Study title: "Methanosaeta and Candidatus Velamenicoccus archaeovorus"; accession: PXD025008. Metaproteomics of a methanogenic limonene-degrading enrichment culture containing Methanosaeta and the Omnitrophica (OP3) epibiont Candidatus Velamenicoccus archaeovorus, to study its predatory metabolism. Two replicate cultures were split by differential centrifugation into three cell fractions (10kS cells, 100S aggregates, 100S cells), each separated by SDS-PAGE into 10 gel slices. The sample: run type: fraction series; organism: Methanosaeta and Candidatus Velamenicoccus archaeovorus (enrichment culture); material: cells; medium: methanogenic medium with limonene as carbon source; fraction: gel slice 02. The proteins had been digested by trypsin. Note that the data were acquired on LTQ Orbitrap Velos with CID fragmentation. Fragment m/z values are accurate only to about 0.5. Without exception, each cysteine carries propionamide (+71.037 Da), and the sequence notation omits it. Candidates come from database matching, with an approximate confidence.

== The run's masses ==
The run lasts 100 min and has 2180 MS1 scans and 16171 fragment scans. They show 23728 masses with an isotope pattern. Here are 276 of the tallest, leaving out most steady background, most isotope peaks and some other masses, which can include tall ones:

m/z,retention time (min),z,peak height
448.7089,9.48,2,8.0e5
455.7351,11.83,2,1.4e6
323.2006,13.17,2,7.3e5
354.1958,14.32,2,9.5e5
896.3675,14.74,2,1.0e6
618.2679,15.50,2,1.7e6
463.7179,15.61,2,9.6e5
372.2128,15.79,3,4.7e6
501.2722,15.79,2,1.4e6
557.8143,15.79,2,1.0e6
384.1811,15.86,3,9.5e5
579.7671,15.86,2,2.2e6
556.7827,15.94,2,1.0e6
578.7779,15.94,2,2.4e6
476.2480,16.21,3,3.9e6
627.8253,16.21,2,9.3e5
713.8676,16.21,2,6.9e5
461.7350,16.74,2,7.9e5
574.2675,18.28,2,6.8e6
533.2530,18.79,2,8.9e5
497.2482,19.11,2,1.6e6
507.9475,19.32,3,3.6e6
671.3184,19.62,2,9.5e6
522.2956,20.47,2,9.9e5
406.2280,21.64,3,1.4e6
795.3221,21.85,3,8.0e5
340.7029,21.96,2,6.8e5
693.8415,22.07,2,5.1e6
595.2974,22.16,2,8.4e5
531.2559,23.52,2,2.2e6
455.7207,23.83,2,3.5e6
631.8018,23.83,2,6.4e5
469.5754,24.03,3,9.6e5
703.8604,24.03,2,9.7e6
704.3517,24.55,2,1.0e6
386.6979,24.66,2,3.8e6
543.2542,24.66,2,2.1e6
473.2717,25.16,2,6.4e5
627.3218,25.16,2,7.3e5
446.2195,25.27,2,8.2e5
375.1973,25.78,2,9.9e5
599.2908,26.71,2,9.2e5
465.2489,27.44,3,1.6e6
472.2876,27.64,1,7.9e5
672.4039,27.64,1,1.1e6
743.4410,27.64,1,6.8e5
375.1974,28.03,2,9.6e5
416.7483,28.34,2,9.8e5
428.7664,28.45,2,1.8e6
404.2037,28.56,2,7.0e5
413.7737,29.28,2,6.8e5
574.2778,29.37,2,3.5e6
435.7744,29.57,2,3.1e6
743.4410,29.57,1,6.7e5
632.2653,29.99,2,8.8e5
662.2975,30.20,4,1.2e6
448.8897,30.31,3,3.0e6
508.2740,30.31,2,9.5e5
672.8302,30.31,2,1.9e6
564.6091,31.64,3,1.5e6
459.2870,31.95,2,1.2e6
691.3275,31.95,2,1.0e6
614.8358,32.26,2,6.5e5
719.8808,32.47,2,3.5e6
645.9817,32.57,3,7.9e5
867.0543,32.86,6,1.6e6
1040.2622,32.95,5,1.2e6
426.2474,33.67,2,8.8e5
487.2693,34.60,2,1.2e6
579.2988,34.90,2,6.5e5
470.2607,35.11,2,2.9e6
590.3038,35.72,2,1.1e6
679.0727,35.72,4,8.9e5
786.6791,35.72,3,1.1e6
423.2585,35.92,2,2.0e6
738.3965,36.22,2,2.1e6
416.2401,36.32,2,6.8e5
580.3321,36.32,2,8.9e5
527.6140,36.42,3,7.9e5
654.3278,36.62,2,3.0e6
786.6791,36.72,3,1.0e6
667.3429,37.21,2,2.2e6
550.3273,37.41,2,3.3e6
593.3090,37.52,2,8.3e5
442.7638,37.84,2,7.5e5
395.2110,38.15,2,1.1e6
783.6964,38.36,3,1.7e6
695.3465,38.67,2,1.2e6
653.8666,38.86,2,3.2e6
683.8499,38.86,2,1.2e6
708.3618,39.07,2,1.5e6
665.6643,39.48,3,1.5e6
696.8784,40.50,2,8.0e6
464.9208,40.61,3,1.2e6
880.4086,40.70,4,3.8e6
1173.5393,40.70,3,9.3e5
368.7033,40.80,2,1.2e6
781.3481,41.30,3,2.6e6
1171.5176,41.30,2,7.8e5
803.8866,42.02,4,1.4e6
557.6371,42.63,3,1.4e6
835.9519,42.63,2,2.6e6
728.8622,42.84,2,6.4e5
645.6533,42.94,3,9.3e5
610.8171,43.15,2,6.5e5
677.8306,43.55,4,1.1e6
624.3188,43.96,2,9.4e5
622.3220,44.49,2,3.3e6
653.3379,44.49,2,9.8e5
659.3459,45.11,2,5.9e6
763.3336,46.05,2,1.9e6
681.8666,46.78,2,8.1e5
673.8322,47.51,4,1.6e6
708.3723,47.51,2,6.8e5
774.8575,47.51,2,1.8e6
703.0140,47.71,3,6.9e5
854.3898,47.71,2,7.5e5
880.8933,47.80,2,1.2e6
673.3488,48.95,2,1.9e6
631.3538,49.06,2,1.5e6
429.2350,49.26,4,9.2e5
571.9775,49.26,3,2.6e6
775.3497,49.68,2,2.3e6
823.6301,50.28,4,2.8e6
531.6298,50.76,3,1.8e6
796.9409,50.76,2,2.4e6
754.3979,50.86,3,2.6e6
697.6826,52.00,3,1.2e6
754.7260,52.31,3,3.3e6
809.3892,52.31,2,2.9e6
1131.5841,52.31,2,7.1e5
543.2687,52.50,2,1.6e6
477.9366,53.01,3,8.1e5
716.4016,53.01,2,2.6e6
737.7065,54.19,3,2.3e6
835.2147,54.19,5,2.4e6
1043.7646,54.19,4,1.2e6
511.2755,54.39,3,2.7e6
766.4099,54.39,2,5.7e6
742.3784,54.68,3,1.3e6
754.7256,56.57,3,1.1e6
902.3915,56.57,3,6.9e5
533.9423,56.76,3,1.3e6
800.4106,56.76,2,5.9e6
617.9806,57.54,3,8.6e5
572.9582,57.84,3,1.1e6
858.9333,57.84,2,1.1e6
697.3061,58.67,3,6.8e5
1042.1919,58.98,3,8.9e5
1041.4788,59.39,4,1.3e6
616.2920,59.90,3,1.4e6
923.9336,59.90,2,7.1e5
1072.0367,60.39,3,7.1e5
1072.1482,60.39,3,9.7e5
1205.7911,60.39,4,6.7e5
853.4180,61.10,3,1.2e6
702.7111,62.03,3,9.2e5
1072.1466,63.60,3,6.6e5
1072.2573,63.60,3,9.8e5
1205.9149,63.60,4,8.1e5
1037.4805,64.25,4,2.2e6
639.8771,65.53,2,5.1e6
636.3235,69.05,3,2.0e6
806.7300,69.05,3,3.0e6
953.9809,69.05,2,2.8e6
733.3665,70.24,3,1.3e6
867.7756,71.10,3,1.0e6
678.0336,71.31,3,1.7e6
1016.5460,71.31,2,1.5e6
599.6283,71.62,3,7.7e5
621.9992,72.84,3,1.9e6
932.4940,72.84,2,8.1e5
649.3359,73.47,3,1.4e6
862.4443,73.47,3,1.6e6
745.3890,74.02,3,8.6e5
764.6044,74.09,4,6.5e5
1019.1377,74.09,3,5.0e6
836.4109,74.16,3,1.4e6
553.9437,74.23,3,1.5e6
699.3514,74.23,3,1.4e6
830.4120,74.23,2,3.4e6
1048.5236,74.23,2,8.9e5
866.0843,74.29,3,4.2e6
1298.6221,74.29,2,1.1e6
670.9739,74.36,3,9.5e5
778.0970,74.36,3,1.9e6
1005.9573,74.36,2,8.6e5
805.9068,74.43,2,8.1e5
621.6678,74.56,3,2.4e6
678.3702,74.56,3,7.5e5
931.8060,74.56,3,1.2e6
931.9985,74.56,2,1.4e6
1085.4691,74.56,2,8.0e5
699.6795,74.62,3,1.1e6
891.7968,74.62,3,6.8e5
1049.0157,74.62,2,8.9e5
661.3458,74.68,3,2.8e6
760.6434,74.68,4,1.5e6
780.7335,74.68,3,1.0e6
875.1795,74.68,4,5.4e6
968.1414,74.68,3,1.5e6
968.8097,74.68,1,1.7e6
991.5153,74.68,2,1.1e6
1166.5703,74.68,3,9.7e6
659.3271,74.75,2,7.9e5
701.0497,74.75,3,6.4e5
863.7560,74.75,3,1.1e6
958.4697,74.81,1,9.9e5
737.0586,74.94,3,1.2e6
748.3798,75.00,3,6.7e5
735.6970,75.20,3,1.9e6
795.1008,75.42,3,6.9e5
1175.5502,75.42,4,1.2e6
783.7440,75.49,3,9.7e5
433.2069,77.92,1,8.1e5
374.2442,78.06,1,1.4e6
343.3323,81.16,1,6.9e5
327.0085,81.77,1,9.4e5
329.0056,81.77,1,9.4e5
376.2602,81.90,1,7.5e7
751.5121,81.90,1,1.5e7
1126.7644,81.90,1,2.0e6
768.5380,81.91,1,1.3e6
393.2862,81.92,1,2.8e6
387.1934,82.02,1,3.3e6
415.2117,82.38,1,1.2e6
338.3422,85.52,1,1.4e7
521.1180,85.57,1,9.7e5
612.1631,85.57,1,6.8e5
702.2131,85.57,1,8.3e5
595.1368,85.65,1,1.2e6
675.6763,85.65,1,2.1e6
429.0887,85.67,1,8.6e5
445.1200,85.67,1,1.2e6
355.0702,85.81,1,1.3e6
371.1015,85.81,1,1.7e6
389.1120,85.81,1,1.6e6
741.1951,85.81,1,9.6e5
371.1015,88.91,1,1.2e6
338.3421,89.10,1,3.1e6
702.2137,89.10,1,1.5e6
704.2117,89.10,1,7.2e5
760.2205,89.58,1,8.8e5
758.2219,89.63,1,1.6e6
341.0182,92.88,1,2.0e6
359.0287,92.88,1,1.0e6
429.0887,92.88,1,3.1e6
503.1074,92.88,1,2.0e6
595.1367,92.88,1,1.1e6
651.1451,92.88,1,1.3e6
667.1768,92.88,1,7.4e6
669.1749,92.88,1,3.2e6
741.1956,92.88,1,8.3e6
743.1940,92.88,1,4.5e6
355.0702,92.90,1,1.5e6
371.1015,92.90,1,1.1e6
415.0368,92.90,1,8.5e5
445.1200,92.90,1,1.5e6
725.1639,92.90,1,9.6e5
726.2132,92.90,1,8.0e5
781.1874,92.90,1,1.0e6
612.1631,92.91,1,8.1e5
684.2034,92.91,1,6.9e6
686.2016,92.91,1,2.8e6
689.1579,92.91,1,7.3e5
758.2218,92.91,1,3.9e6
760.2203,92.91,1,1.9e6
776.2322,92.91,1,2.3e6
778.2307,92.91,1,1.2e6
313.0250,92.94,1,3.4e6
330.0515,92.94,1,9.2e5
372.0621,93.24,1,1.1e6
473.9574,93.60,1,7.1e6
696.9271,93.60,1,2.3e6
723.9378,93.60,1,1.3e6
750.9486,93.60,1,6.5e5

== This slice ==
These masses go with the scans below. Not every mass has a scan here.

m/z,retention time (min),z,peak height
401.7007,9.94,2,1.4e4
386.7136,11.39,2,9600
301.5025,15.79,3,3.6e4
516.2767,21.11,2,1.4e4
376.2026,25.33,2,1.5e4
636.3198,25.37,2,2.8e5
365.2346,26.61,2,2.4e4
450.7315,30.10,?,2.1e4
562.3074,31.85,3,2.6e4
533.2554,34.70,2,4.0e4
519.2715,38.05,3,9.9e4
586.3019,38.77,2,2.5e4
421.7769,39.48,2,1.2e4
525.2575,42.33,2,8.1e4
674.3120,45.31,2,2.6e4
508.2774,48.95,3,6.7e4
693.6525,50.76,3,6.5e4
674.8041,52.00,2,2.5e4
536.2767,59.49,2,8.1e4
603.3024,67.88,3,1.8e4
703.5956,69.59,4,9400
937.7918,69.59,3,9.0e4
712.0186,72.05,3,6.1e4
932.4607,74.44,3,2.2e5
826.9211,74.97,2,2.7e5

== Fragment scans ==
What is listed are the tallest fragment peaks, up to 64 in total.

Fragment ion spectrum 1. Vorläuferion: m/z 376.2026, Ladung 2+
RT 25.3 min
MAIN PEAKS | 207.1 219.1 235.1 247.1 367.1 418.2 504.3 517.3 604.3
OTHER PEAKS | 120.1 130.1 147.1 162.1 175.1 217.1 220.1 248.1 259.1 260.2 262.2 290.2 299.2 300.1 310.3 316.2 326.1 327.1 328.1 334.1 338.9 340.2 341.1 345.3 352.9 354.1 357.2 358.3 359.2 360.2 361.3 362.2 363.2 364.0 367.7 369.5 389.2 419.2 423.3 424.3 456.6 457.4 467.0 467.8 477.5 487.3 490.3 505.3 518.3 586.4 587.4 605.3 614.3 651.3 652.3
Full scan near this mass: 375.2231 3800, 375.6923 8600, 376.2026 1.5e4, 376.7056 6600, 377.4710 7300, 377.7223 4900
Candidate peptides: {"FSVGVDK": "85%", "SFVGVDK": "10%"}
More than one peptide fits the precursor and some of the fragments.
Peak identities, taking the likeliest candidate: y1-17 130.1, y1 147.1, a2 207.1, b2-18 217.1, b2 235.1, y2 262.2, b3-18 316.2, b3 334.1, y3 361.3, precursor-18^2+ 367.1, y4 418.2, y4 M+1 419.2, b5 490.3, y5 517.3, y5 M+1 518.3, y6-18 586.4, y6 604.3, b6 605.3

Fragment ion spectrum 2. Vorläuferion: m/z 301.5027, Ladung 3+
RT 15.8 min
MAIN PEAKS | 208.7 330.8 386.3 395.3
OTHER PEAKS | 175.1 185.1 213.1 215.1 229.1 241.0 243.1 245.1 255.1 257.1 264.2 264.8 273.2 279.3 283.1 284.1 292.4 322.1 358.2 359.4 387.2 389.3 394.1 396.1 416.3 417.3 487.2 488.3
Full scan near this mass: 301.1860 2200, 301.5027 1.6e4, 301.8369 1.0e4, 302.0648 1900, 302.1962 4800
Candidate peptides: {"LEDELKR": "99%"}
Peak identities: y3^2+ 208.7, b2 243.1, y4^2+ 273.2, y5^2+ 330.8, b3 358.2, y6-18^2+ 386.3, y6^2+ 395.3, b4 487.2

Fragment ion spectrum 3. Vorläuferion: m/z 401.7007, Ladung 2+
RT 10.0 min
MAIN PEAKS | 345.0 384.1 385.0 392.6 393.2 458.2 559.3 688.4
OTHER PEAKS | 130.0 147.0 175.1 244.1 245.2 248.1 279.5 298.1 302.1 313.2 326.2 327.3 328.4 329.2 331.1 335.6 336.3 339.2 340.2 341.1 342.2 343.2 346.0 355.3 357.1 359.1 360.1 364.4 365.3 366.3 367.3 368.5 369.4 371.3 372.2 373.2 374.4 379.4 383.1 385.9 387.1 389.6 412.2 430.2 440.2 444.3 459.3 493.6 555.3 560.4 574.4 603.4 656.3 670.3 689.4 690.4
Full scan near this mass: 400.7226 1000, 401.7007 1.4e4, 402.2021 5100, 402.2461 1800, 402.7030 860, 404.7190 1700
Candidate peptides: {"GGEDVPTK": "99%"}
Peak identities: y1 147.0, b3 244.1, y2 248.1, b4-18 341.1, y3 or y6^2+ 345.0, b4 359.1, b4 M+1 360.1, y7^2+ 373.2, precursor-18^2+ 392.6, b5-18 440.2, y4 444.3, b5 458.2, b5 M+1 459.3, b6 555.3, y5 559.3, y5 M+1 560.4, b7 656.3, y6-18 670.3, y6 688.4, y6 M+1 689.4

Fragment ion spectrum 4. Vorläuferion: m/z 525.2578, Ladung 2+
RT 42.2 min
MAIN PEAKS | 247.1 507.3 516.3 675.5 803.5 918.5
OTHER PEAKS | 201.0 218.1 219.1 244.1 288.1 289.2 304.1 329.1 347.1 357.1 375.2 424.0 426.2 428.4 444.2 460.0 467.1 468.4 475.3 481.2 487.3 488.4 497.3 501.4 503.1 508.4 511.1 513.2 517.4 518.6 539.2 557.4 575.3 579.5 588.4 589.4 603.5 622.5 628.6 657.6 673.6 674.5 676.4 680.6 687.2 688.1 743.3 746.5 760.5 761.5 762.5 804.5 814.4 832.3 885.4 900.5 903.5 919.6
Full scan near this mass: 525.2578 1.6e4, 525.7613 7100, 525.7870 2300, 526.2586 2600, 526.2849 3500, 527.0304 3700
Candidate peptides: {"MDGASLWAAK": "99%"}
Peak identities: a2 219.1, b2 247.1, y3 289.2, b3 304.1, a4 347.1, b4-18 357.1, b4 375.2, b5-18 444.2, y4 475.3, precursor-18^2+ 516.3, b6-18 557.4, b6 575.3, y5 588.4, y5 M+1 589.4, y6 675.5, y6 M+1 676.4, y7 746.5, b7 761.5, b7 M+1 762.5, y8 803.5, y8 M+1 804.5, b8-18 814.4, b9-18 885.4, y9-18 900.5, b9 903.5, y9 918.5, y9 M+1 919.6

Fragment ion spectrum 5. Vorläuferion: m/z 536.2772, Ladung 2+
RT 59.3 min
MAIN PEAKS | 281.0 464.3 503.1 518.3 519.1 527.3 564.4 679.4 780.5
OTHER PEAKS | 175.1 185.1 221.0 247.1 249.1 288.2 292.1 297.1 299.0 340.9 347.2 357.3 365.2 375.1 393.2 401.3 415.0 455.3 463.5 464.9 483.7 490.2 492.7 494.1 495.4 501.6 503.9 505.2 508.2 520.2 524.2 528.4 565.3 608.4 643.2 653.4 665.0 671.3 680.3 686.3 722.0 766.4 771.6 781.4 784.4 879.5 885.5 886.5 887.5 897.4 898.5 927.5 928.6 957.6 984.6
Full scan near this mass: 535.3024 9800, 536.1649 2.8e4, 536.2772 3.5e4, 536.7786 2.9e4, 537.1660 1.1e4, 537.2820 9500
Candidate peptides: {"SGFTDYLLR": "99%"}
Peak identities: y1 175.1, y2 288.2, b3 292.1, b4 393.2, y3 401.3, y7-18^2+ 455.3, y7^2+ 464.3, y8-18^2+ 483.7, b5-18 490.2, b5 508.2, precursor-18^2+ 527.3, y4 564.4, y4 M+1 565.3, b6-18 653.4, b6 671.3, y5 679.4, y5 M+1 680.3, b7-18 766.4, y6 780.5, y6 M+1 781.4, b7 784.4, b8-18 879.5, b8 897.4, b8 M+1 898.5, y7 927.5, y7 M+1 928.6

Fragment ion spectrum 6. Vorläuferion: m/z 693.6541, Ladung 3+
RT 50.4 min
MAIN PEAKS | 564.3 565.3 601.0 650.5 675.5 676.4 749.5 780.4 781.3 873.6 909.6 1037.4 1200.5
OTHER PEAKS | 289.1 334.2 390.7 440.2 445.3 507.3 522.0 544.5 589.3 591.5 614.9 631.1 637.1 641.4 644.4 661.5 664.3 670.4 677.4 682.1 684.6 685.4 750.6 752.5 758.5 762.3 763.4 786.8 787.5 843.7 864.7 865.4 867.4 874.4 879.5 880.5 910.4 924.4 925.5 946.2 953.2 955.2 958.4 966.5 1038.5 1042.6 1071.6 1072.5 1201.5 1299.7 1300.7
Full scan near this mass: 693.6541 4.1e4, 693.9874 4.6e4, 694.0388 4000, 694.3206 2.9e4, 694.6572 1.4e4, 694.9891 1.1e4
Candidate peptides: {"AVYPGTGDYIYVSEGNMSR": "99%"}
Peak identities: b3 334.2, y7^2+ 390.7, y8^2+ 440.2, y4 507.3, y9^2+ 522.0, y5 564.3, y5 M+1 565.3, b6 589.3, b11^2+ 601.0, b12-18^2+ 641.4, b12^2+ 650.5, b14-18^2+ 749.5, b14^2+ 758.5, y7-18 762.3, y7 780.4, y7 M+1 781.3, y16^2+ 873.6, y8 879.5, y8 M+1 880.5, b17^2+ 909.6, b9 924.4, b9 M+1 925.5, y17-18^2+ 946.2, b18^2+ 953.2, y17^2+ 955.2, b10 1037.4, b10 M+1 1038.5, b11 1200.5, b11 M+1 1201.5, b12 1299.7, b12 M+1 1300.7

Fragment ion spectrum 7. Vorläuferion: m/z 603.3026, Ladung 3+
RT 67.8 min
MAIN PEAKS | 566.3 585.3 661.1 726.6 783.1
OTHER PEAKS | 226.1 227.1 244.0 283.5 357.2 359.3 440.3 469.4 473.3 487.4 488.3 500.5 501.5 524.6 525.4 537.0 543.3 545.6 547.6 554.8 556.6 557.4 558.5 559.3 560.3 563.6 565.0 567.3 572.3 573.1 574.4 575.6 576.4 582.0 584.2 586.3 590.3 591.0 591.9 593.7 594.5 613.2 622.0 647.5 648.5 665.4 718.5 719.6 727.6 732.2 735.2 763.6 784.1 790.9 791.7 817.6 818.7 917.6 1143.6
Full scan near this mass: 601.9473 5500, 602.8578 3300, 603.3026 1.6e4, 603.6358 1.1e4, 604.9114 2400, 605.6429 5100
Candidate peptides: {"DQLMGLHYNAVPFFR": "99%"}
Peak identities: b2-17 227.1, b2 244.0, b3 357.2, y3 469.4, b4 488.3, y4 566.3, y4 M+1 567.3, b10^2+ 572.3, b11^2+ 622.0, y11^2+ 661.1, y5 665.4, y12^2+ 726.6, y13^2+ 783.1, b14^2+ 817.6, b10 1143.6

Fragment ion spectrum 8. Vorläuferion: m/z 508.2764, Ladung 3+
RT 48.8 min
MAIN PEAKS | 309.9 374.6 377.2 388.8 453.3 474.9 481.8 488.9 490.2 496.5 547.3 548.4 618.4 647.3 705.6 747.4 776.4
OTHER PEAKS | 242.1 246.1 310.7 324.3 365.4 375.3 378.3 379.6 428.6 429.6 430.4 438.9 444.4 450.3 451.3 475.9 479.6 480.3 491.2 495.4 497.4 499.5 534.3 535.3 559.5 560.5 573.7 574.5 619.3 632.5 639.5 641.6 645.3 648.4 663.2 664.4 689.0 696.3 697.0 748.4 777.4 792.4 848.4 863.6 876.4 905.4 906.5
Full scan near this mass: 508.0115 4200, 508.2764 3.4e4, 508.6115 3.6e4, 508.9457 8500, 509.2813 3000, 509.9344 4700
Candidate peptides: {"IKEYLEEAGLMVK": "99%"}
Peak identities: b2 242.1, y2 246.1, y6^2+ 309.9, b5^2+ 324.3, y7-18^2+ 365.4, y7^2+ 374.6, y3 377.2, y3 M+1 378.3, b6^2+ 388.8, y8^2+ 438.9, b7^2+ 453.3, b8^2+ 488.9, y4 490.2, y9^2+ 495.4, b4 534.3, b4 M+1 535.3, y5 547.3, y5 M+1 548.4, b10^2+ 573.7, y6 618.4, y6 M+1 619.3, b11^2+ 639.5, y11^2+ 641.6, b5 647.3, b5 M+1 648.4, b12^2+ 689.0, y12^2+ 705.6, y7 747.4, y7 M+1 748.4, b6 776.4, b6 M+1 777.4, y8 876.4, b7 905.4, b7 M+1 906.5

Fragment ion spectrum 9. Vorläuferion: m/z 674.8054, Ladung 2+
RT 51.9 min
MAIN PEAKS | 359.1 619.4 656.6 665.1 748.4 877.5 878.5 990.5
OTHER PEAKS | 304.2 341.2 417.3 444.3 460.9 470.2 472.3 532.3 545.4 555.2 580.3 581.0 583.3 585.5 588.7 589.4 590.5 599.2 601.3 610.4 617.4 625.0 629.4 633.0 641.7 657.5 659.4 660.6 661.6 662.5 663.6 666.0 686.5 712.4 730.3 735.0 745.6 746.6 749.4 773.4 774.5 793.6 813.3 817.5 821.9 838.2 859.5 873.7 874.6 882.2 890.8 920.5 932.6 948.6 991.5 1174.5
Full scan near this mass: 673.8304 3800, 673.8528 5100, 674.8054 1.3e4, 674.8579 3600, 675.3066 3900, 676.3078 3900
Candidate peptides: {"N(deam)GWIEESDLER": "99%"}
Peak identities: y2 304.2, b3-18 341.2, b3 359.1, y3 417.3, a4 444.3, b4 472.3, y4 532.3, b5-18 583.3, b5 601.3, y10^2+ 617.4, y5 619.4, b6-18 712.4, b6 730.3, y6 748.4, y6 M+1 749.4, b7 817.5, y7-18 859.5, y7 877.5, y7 M+1 878.5, b8 932.6, y8 990.5, y8 M+1 991.5, b10 1174.5

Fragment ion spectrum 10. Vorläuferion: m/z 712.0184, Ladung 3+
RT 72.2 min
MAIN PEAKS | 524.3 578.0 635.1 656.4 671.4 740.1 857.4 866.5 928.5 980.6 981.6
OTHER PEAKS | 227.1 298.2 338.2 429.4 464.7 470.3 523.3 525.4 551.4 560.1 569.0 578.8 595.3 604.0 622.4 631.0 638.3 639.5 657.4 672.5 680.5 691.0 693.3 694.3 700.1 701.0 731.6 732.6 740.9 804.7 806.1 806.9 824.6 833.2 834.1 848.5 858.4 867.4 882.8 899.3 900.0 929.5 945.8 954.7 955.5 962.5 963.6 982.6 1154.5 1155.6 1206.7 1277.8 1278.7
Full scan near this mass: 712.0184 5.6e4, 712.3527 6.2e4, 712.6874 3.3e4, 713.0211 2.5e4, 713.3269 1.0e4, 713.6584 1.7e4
Candidate peptides: {"LLGSVGEPINPEAWM(ox)WYR": "99%"}
Peak identities: b2 227.1, y2 338.2, y5^2+ 429.4, b5 470.3, y3 524.3, y3 M+1 525.4, y8^2+ 578.0, b12^2+ 604.0, y9^2+ 635.1, b7-18 638.3, b13^2+ 639.5, b7 656.4, b7 M+1 657.4, y4 671.4, y4 M+1 672.5, b14^2+ 732.6, y11^2+ 740.1, y12^2+ 804.7, b15^2+ 806.1, y13^2+ 833.2, b9-18 848.5, y5 857.4, y5 M+1 858.4, b9 866.5, b9 M+1 867.4, y14^2+ 882.8, b16^2+ 899.3, y6 928.5, y6 M+1 929.5, y16^2+ 954.7, b10-18 962.5, b10 or b17^2+ 980.6, y8 1154.5, y8 M+1 1155.6, b12 1206.7, b13 1277.8, b13 M+1 1278.7

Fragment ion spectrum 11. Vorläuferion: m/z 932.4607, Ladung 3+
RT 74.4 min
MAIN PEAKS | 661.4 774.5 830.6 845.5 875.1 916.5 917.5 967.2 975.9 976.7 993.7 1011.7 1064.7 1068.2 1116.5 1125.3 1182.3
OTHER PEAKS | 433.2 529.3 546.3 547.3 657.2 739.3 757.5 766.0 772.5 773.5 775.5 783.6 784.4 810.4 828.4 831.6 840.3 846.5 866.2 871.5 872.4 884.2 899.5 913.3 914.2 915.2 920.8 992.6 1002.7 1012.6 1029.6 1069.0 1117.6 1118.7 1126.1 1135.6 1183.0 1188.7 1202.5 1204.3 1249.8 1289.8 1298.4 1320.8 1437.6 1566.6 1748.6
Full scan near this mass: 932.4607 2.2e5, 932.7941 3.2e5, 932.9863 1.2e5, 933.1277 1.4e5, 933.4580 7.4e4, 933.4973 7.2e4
Candidate peptides: {"TVTSGTPLAMEEGYELSIAAIDIDGNK": "99%"}
Peak identities: y4 433.2, b6-18 or y5-17 529.3, y5 546.3, y6 661.4, b8-18 739.3, b8 757.5, y7 774.5, y7 M+1 775.5, b9-18 810.4, b9 828.4, b16^2+ 840.3, y8 845.5, y8 M+1 846.5, b17-18^2+ 875.1, b17^2+ 884.2, y9 916.5, y9 M+1 917.5, b19^2+ 975.9, b20-18^2+ 1002.7, b20^2+ 1011.7, y10 1029.6, b21^2+ 1068.2, y21^2+ 1125.3, b23^2+ 1182.3, y23^2+ 1204.3, y25^2+ 1298.4, b14 1437.6, b15 1566.6

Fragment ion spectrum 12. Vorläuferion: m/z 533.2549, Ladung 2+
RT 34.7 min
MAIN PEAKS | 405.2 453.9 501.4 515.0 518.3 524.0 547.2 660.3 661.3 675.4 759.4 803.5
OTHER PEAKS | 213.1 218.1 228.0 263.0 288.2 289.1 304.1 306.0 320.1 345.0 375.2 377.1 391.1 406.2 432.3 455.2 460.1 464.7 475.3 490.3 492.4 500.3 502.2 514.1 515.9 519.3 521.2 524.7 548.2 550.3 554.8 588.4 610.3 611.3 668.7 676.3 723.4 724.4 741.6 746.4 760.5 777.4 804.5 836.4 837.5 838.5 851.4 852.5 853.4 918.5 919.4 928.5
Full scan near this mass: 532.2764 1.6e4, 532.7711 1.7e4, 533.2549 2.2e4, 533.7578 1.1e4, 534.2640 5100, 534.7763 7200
Relative to scan 4, this peptide measures about 15.99 Da heavier. Recurring here: that scan's y3, y4, y5, y6, y7, y8 and y9. Shifted by that mass: that scan's b2 to 263.0, b3 to 320.1, b4 to 391.1, b7 to 777.4, b9 to 919.4.
Candidate peptides: {"M(ox)DGASLWAAK": "99%"}
Peak identities: y2 218.1, b2 263.0, y3 289.1, b3 320.1, b4 391.1, y4 475.3, precursor-18^2+ 524.0, y5 588.4, y6 675.4, y6 M+1 676.3, y7 746.4, b7-18 759.4, b7-18 M+1 760.5, b7 777.4, y8 803.5, y8 M+1 804.5, y9 918.5, b9 919.4

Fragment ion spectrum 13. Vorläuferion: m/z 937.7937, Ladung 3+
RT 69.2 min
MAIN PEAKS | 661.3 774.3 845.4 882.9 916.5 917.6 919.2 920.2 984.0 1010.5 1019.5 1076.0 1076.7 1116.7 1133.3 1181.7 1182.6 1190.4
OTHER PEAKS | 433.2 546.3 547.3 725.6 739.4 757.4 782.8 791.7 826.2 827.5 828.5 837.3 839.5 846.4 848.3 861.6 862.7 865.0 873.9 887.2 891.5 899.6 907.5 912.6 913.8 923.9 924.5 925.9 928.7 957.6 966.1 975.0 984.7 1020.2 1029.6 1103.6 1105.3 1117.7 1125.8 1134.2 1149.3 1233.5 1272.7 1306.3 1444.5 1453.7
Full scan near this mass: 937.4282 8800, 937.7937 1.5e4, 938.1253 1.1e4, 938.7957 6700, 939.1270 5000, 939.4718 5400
Compared with scan 11, this peptide measures about 16.00 Da heavier. Shared peaks include that scan's b9, y4, y5, y6, y7, y8, y9 and y10. Shifted by that mass, divided by the ion's charge: that scan's b14 to 1453.7, b16^2+ to 848.3, b19^2+ to 984.0, b20^2+ to 1019.5, b21^2+ to 1076.0.
Candidate peptides: {"TVTSGTPLAM(ox)EEGYELSIAAIDIDGNK": "99%"}
Peak identities: y4 433.2, y5 546.3, y6 661.3, b8-18 739.4, b8 757.4, y7 774.3, b15-18^2+ 782.8, b9 828.5, b16-18^2+ 839.5, y8 845.4, y8 M+1 846.4, b16^2+ 848.3, b17-18^2+ 882.9, y9 916.5, y9 M+1 917.6, y17^2+ 919.2, b19-18^2+ 975.0, b19^2+ 984.0, b20-18^2+ 1010.5, b20^2+ 1019.5, y10 1029.6, b21^2+ 1076.0, y11 1116.7, y11 M+1 1117.7, y21^2+ 1133.3, b23^2+ 1190.4, b12 1233.5, y25^2+ 1306.3, b14 1453.7

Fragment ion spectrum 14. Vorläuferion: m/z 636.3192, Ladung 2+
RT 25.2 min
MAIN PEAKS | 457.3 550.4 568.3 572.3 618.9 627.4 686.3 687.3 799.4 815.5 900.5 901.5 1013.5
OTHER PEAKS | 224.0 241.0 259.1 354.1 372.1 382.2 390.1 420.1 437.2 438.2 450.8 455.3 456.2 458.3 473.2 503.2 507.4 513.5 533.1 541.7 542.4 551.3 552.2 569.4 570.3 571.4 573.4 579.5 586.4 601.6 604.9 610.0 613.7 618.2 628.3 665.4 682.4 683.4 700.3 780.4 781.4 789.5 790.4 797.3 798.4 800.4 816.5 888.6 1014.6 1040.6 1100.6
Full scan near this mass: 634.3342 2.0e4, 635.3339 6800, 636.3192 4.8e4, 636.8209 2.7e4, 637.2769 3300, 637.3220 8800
Candidate peptides: {"NGSLTINDPQGR": "99%"}
Peak identities: b3-18 241.0, b3 259.1, b4-18 354.1, b4 372.1, y8^2+ 450.8, b5-18 455.3, y4 457.3, y4 M+1 458.3, b5 473.2, y9^2+ 507.4, b6-18 568.3, b6-18 M+1 569.4, y5 572.3, y5 M+1 573.4, y11^2+ 579.5, b6 586.4, precursor-18^2+ 627.4, b7-18 682.4, y6 686.3, y6 M+1 687.3, b7 700.3, b8-18 797.3, b8-17 798.4, y7 799.4, y7 M+1 800.4, b8 815.5, b8 M+1 816.5, y8 900.5, y8 M+1 901.5, y9 1013.5, y9 M+1 1014.6, b10 1040.6, y10 1100.6

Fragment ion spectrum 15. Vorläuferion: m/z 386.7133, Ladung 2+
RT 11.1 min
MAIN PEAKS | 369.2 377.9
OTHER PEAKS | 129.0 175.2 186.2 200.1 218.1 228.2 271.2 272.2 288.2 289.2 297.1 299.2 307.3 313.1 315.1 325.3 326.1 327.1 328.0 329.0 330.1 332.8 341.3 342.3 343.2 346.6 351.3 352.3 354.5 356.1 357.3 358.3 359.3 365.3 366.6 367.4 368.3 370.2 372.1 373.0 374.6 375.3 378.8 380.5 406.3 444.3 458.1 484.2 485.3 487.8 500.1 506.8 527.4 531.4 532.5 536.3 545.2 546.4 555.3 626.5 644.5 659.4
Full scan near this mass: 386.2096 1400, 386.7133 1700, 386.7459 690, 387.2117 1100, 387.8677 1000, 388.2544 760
Candidate peptides: {"INTPEAK": "60%"}
Peak identities: y1-18 129.0, y2 218.1, b2 228.2, b3 329.0, precursor-18^2+ 377.9, y4 444.3, y5 545.2, b5 555.3, y6 659.4

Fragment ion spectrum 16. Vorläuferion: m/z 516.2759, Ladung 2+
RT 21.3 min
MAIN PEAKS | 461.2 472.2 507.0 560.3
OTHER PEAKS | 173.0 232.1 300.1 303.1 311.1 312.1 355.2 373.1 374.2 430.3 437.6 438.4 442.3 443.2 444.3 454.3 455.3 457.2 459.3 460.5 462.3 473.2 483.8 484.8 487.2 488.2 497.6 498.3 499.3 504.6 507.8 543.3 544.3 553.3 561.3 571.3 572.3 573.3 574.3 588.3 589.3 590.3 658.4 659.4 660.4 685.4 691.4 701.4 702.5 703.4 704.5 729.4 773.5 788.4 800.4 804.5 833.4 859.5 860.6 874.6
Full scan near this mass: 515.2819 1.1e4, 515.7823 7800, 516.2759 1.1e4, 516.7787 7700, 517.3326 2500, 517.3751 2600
Candidate peptides: {"TAAEVVSAAGR": "99%"}
Peak identities: b2 173.0, y2 232.1, y3 303.1, b4-18 355.2, b4 373.1, y4 374.2, b5-18 454.3, y5 461.2, y5 M+1 462.3, b5 472.2, b5 M+1 473.2, precursor-18^2+ 507.0, b6-18 553.3, y6 560.3, y6 M+1 561.3, b6 571.3, b7 658.4, y7 659.4, y7 M+1 660.4, b8 729.4, y8 788.4, b9 800.4, y9 859.5, y9 M+1 860.6

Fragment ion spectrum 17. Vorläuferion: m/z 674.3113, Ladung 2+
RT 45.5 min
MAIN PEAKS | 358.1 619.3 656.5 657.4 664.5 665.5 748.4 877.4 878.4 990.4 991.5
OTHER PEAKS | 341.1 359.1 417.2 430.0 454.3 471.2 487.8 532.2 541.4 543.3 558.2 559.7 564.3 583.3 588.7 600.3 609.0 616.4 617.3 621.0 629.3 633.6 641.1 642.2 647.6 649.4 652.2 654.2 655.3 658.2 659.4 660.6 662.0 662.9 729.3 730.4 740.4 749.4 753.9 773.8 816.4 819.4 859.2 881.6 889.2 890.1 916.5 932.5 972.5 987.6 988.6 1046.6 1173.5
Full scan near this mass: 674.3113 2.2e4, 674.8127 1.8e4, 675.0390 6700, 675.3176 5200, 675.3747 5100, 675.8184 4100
Relative to scan 9, the neutral mass is about 0.99 Da lighter. The peaks in common include that scan's y3, y4, y5, y6, y7 and y8.
Candidate peptides: {"NGWIEESDLER": "99%"}
Peak identities: b3-17 341.1, b3 358.1, b3 M+1 359.1, y3 417.2, b4-17 454.3, b4 471.2, y4 532.2, b5-17 583.3, y9^2+ 588.7, b5 600.3, y5 619.3, b6 729.3, y6 748.4, y6 M+1 749.4, b7 816.4, y7 877.4, y7 M+1 878.4, y8-18 972.5, y8 990.4, y8 M+1 991.5, b10 1173.5

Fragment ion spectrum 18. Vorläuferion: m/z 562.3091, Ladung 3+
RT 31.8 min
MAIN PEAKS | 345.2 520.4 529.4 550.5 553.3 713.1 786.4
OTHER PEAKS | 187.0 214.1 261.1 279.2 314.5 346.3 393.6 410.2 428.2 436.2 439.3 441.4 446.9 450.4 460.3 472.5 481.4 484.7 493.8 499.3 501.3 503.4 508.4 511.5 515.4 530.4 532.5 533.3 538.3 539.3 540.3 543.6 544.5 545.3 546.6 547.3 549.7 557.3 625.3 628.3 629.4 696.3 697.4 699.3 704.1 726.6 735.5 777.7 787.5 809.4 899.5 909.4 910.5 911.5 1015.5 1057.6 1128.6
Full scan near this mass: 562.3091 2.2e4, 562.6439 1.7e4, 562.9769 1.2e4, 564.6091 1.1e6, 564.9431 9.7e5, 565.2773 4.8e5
Candidate peptides: {"IFIRPNSASAAPDAVR": "99%"}
Peak identities: b2 261.1, y5^2+ 279.2, y3 345.2, b8^2+ 450.4, y4 460.3, b9^2+ 493.8, b10-18^2+ 520.4, b10^2+ 529.4, y5 557.3, y6 628.3, y6 M+1 629.4, y7 699.3, y14-18^2+ 704.1, y14^2+ 713.1, y8 or y15^2+ 786.4, b8 899.5, b10 1057.6, b11 1128.6

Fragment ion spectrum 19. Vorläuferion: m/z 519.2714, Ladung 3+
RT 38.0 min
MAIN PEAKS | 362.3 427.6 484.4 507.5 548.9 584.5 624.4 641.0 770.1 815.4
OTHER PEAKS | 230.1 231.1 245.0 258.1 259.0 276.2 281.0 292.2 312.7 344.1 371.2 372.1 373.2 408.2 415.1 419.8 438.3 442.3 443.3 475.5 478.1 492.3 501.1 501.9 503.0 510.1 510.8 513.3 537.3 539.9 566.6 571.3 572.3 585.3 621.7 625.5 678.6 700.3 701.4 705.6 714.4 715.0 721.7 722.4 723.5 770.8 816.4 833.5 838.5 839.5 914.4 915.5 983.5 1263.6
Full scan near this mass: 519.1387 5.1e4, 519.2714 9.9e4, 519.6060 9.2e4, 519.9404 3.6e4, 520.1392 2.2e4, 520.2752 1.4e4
Candidate peptides: {"QFIAEEDVSVYKK": "99%"}
Peak identities: y5^2+ 312.7, y6^2+ 362.3, b3-18 371.2, b3-17 372.1, b3-17 M+1 373.2, y7^2+ 419.8, y11^3+ 427.6, y3 438.3, b4-18 442.3, b4-17 443.3, y8^2+ 484.4, precursor-18^3+ 513.3, y4 537.3, y9-18^2+ 539.9, y9^2+ 548.9, b5-18 571.3, y10^2+ 584.5, y5 624.4, y5 M+1 625.5, y11^2+ 641.0, b6-18 700.3, b6-18 M+1 701.4, y6 723.5, b7-18 815.4, b7-18 M+1 816.4, b7 833.5, y7 838.5, y7 M+1 839.5, b8-18 914.4, b8-18 M+1 915.5

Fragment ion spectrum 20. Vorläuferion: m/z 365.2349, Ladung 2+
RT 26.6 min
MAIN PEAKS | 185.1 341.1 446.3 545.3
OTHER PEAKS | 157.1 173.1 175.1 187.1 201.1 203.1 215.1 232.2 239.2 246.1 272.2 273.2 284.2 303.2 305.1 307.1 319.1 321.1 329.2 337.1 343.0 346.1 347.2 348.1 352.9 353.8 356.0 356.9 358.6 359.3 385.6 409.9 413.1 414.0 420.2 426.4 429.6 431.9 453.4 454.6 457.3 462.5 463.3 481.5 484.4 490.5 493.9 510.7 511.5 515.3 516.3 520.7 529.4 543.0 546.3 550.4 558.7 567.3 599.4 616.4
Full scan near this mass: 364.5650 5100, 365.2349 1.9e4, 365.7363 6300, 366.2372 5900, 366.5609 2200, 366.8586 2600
Candidate peptides: {"IAVSLAR": "98%"}
Peak identities: a2 or y1-18 157.1, y1 175.1, b2 185.1, y2 246.1, b3 284.2, y3-18 341.1, precursor-18^2+ 356.0, y3 359.3, y4 446.3, b5 484.4, y5 545.3, y5 M+1 546.3, y6 616.4

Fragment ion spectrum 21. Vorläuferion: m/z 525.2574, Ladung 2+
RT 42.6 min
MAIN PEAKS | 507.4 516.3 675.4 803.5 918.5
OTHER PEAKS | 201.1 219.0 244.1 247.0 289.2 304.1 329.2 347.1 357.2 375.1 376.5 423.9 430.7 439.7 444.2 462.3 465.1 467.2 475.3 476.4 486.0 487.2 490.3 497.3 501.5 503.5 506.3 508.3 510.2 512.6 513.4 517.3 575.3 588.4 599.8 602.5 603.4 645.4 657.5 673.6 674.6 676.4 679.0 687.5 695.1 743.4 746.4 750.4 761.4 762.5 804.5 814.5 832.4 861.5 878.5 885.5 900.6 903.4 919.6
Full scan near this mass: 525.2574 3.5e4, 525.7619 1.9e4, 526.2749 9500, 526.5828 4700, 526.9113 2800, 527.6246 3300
The same precursor as scan 4 and at about the same time. Shared peaks include scan 4's b9, y3, y4, y5, y6, y7, y8 and y9.
Candidate peptides: {"MDGASLWAAK": "99%"}
Peak identities: y2-17 201.1, a2 219.0, b2 247.0, y3 289.2, b3 304.1, y6-18^2+ 329.2, a4 347.1, b4-18 357.2, b4 375.1, b5-18 444.2, b5 462.3, y4 475.3, y4 M+1 476.4, precursor-18^2+ 516.3, b6 575.3, y5 588.4, y6-18 657.5, y6 675.4, y6 M+1 676.4, b7-18 743.4, y7 746.4, b7 761.4, b7 M+1 762.5, y8 803.5, y8 M+1 804.5, b8 832.4, y9-18 900.6, b9 903.4, y9 918.5, y9 M+1 919.6

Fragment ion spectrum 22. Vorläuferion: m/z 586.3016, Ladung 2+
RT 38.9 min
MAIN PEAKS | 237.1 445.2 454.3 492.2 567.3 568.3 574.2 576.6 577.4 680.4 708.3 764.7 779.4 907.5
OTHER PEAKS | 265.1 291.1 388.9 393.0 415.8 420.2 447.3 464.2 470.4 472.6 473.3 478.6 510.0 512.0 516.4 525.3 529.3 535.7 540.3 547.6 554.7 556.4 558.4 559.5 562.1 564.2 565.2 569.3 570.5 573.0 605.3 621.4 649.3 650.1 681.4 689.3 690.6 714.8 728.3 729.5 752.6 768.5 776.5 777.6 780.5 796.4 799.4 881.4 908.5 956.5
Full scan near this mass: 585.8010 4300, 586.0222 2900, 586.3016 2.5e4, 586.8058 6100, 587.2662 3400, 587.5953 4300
Candidate peptides: {"TYQVIFEGSK": "99%"}
Peak identities: a2 237.1, b2 265.1, y3 291.1, b3 393.0, y4 420.2, y8^2+ 454.3, a4 464.2, b4 492.2, y9^2+ 535.7, y5 567.3, precursor-18^2+ 577.4, b5 605.3, y6 680.4, y6 M+1 681.4, y7 779.4, y7 M+1 780.5, b7 881.4, y8 907.5, y8 M+1 908.5

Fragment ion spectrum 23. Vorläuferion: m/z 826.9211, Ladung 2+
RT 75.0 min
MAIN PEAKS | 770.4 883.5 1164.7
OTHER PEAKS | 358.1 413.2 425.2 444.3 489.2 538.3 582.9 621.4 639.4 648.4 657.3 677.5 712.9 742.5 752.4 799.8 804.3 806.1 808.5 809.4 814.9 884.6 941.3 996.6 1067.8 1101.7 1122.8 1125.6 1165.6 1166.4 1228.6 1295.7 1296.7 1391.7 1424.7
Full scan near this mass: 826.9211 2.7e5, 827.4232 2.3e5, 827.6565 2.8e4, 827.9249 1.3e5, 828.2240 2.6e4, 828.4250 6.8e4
Candidate peptides: {"DIEMPALPFTIYSR": "99%"}
Peak identities: b3 358.1, y3 425.2, b4 489.2, y4 538.3, y10^2+ 582.9, y11^2+ 648.4, b6 657.3, y12^2+ 712.9, b7-18 752.4, b7 770.4, y7 883.5, y7 M+1 884.6, y9 1067.8, y10 1164.7, y10 M+1 1165.6, b11 1228.6, y11 1295.7, y11 M+1 1296.7, b12 1391.7, y12 1424.7

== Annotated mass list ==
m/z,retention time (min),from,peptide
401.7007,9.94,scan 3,GGEDVPTK
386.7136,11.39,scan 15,INTPEAK (uncertain)
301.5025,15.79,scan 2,LEDELKR
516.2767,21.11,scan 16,TAAEVVSAAGR
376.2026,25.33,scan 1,FSVGVDK
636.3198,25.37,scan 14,NGSLTINDPQGR
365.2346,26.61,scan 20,IAVSLAR
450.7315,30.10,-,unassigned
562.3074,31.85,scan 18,IFIRPNSASAAPDAVR
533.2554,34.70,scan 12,M(ox)DGASLWAAK
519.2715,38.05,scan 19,QFIAEEDVSVYKK
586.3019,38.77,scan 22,TYQVIFEGSK
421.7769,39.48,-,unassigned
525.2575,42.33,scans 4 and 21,MDGASLWAAK
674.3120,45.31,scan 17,NGWIEESDLER
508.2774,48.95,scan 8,IKEYLEEAGLMVK
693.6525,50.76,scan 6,AVYPGTGDYIYVSEGNMSR
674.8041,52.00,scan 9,N(deam)GWIEESDLER
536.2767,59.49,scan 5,SGFTDYLLR
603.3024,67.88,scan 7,DQLMGLHYNAVPFFR
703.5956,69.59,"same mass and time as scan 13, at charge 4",TVTSGTPLAM(ox)EEGYELSIAAIDIDGNK
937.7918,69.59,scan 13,TVTSGTPLAM(ox)EEGYELSIAAIDIDGNK
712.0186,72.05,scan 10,LLGSVGEPINPEAWM(ox)WYR
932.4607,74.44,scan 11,TVTSGTPLAMEEGYELSIAAIDIDGNK
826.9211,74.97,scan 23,DIEMPALPFTIYSR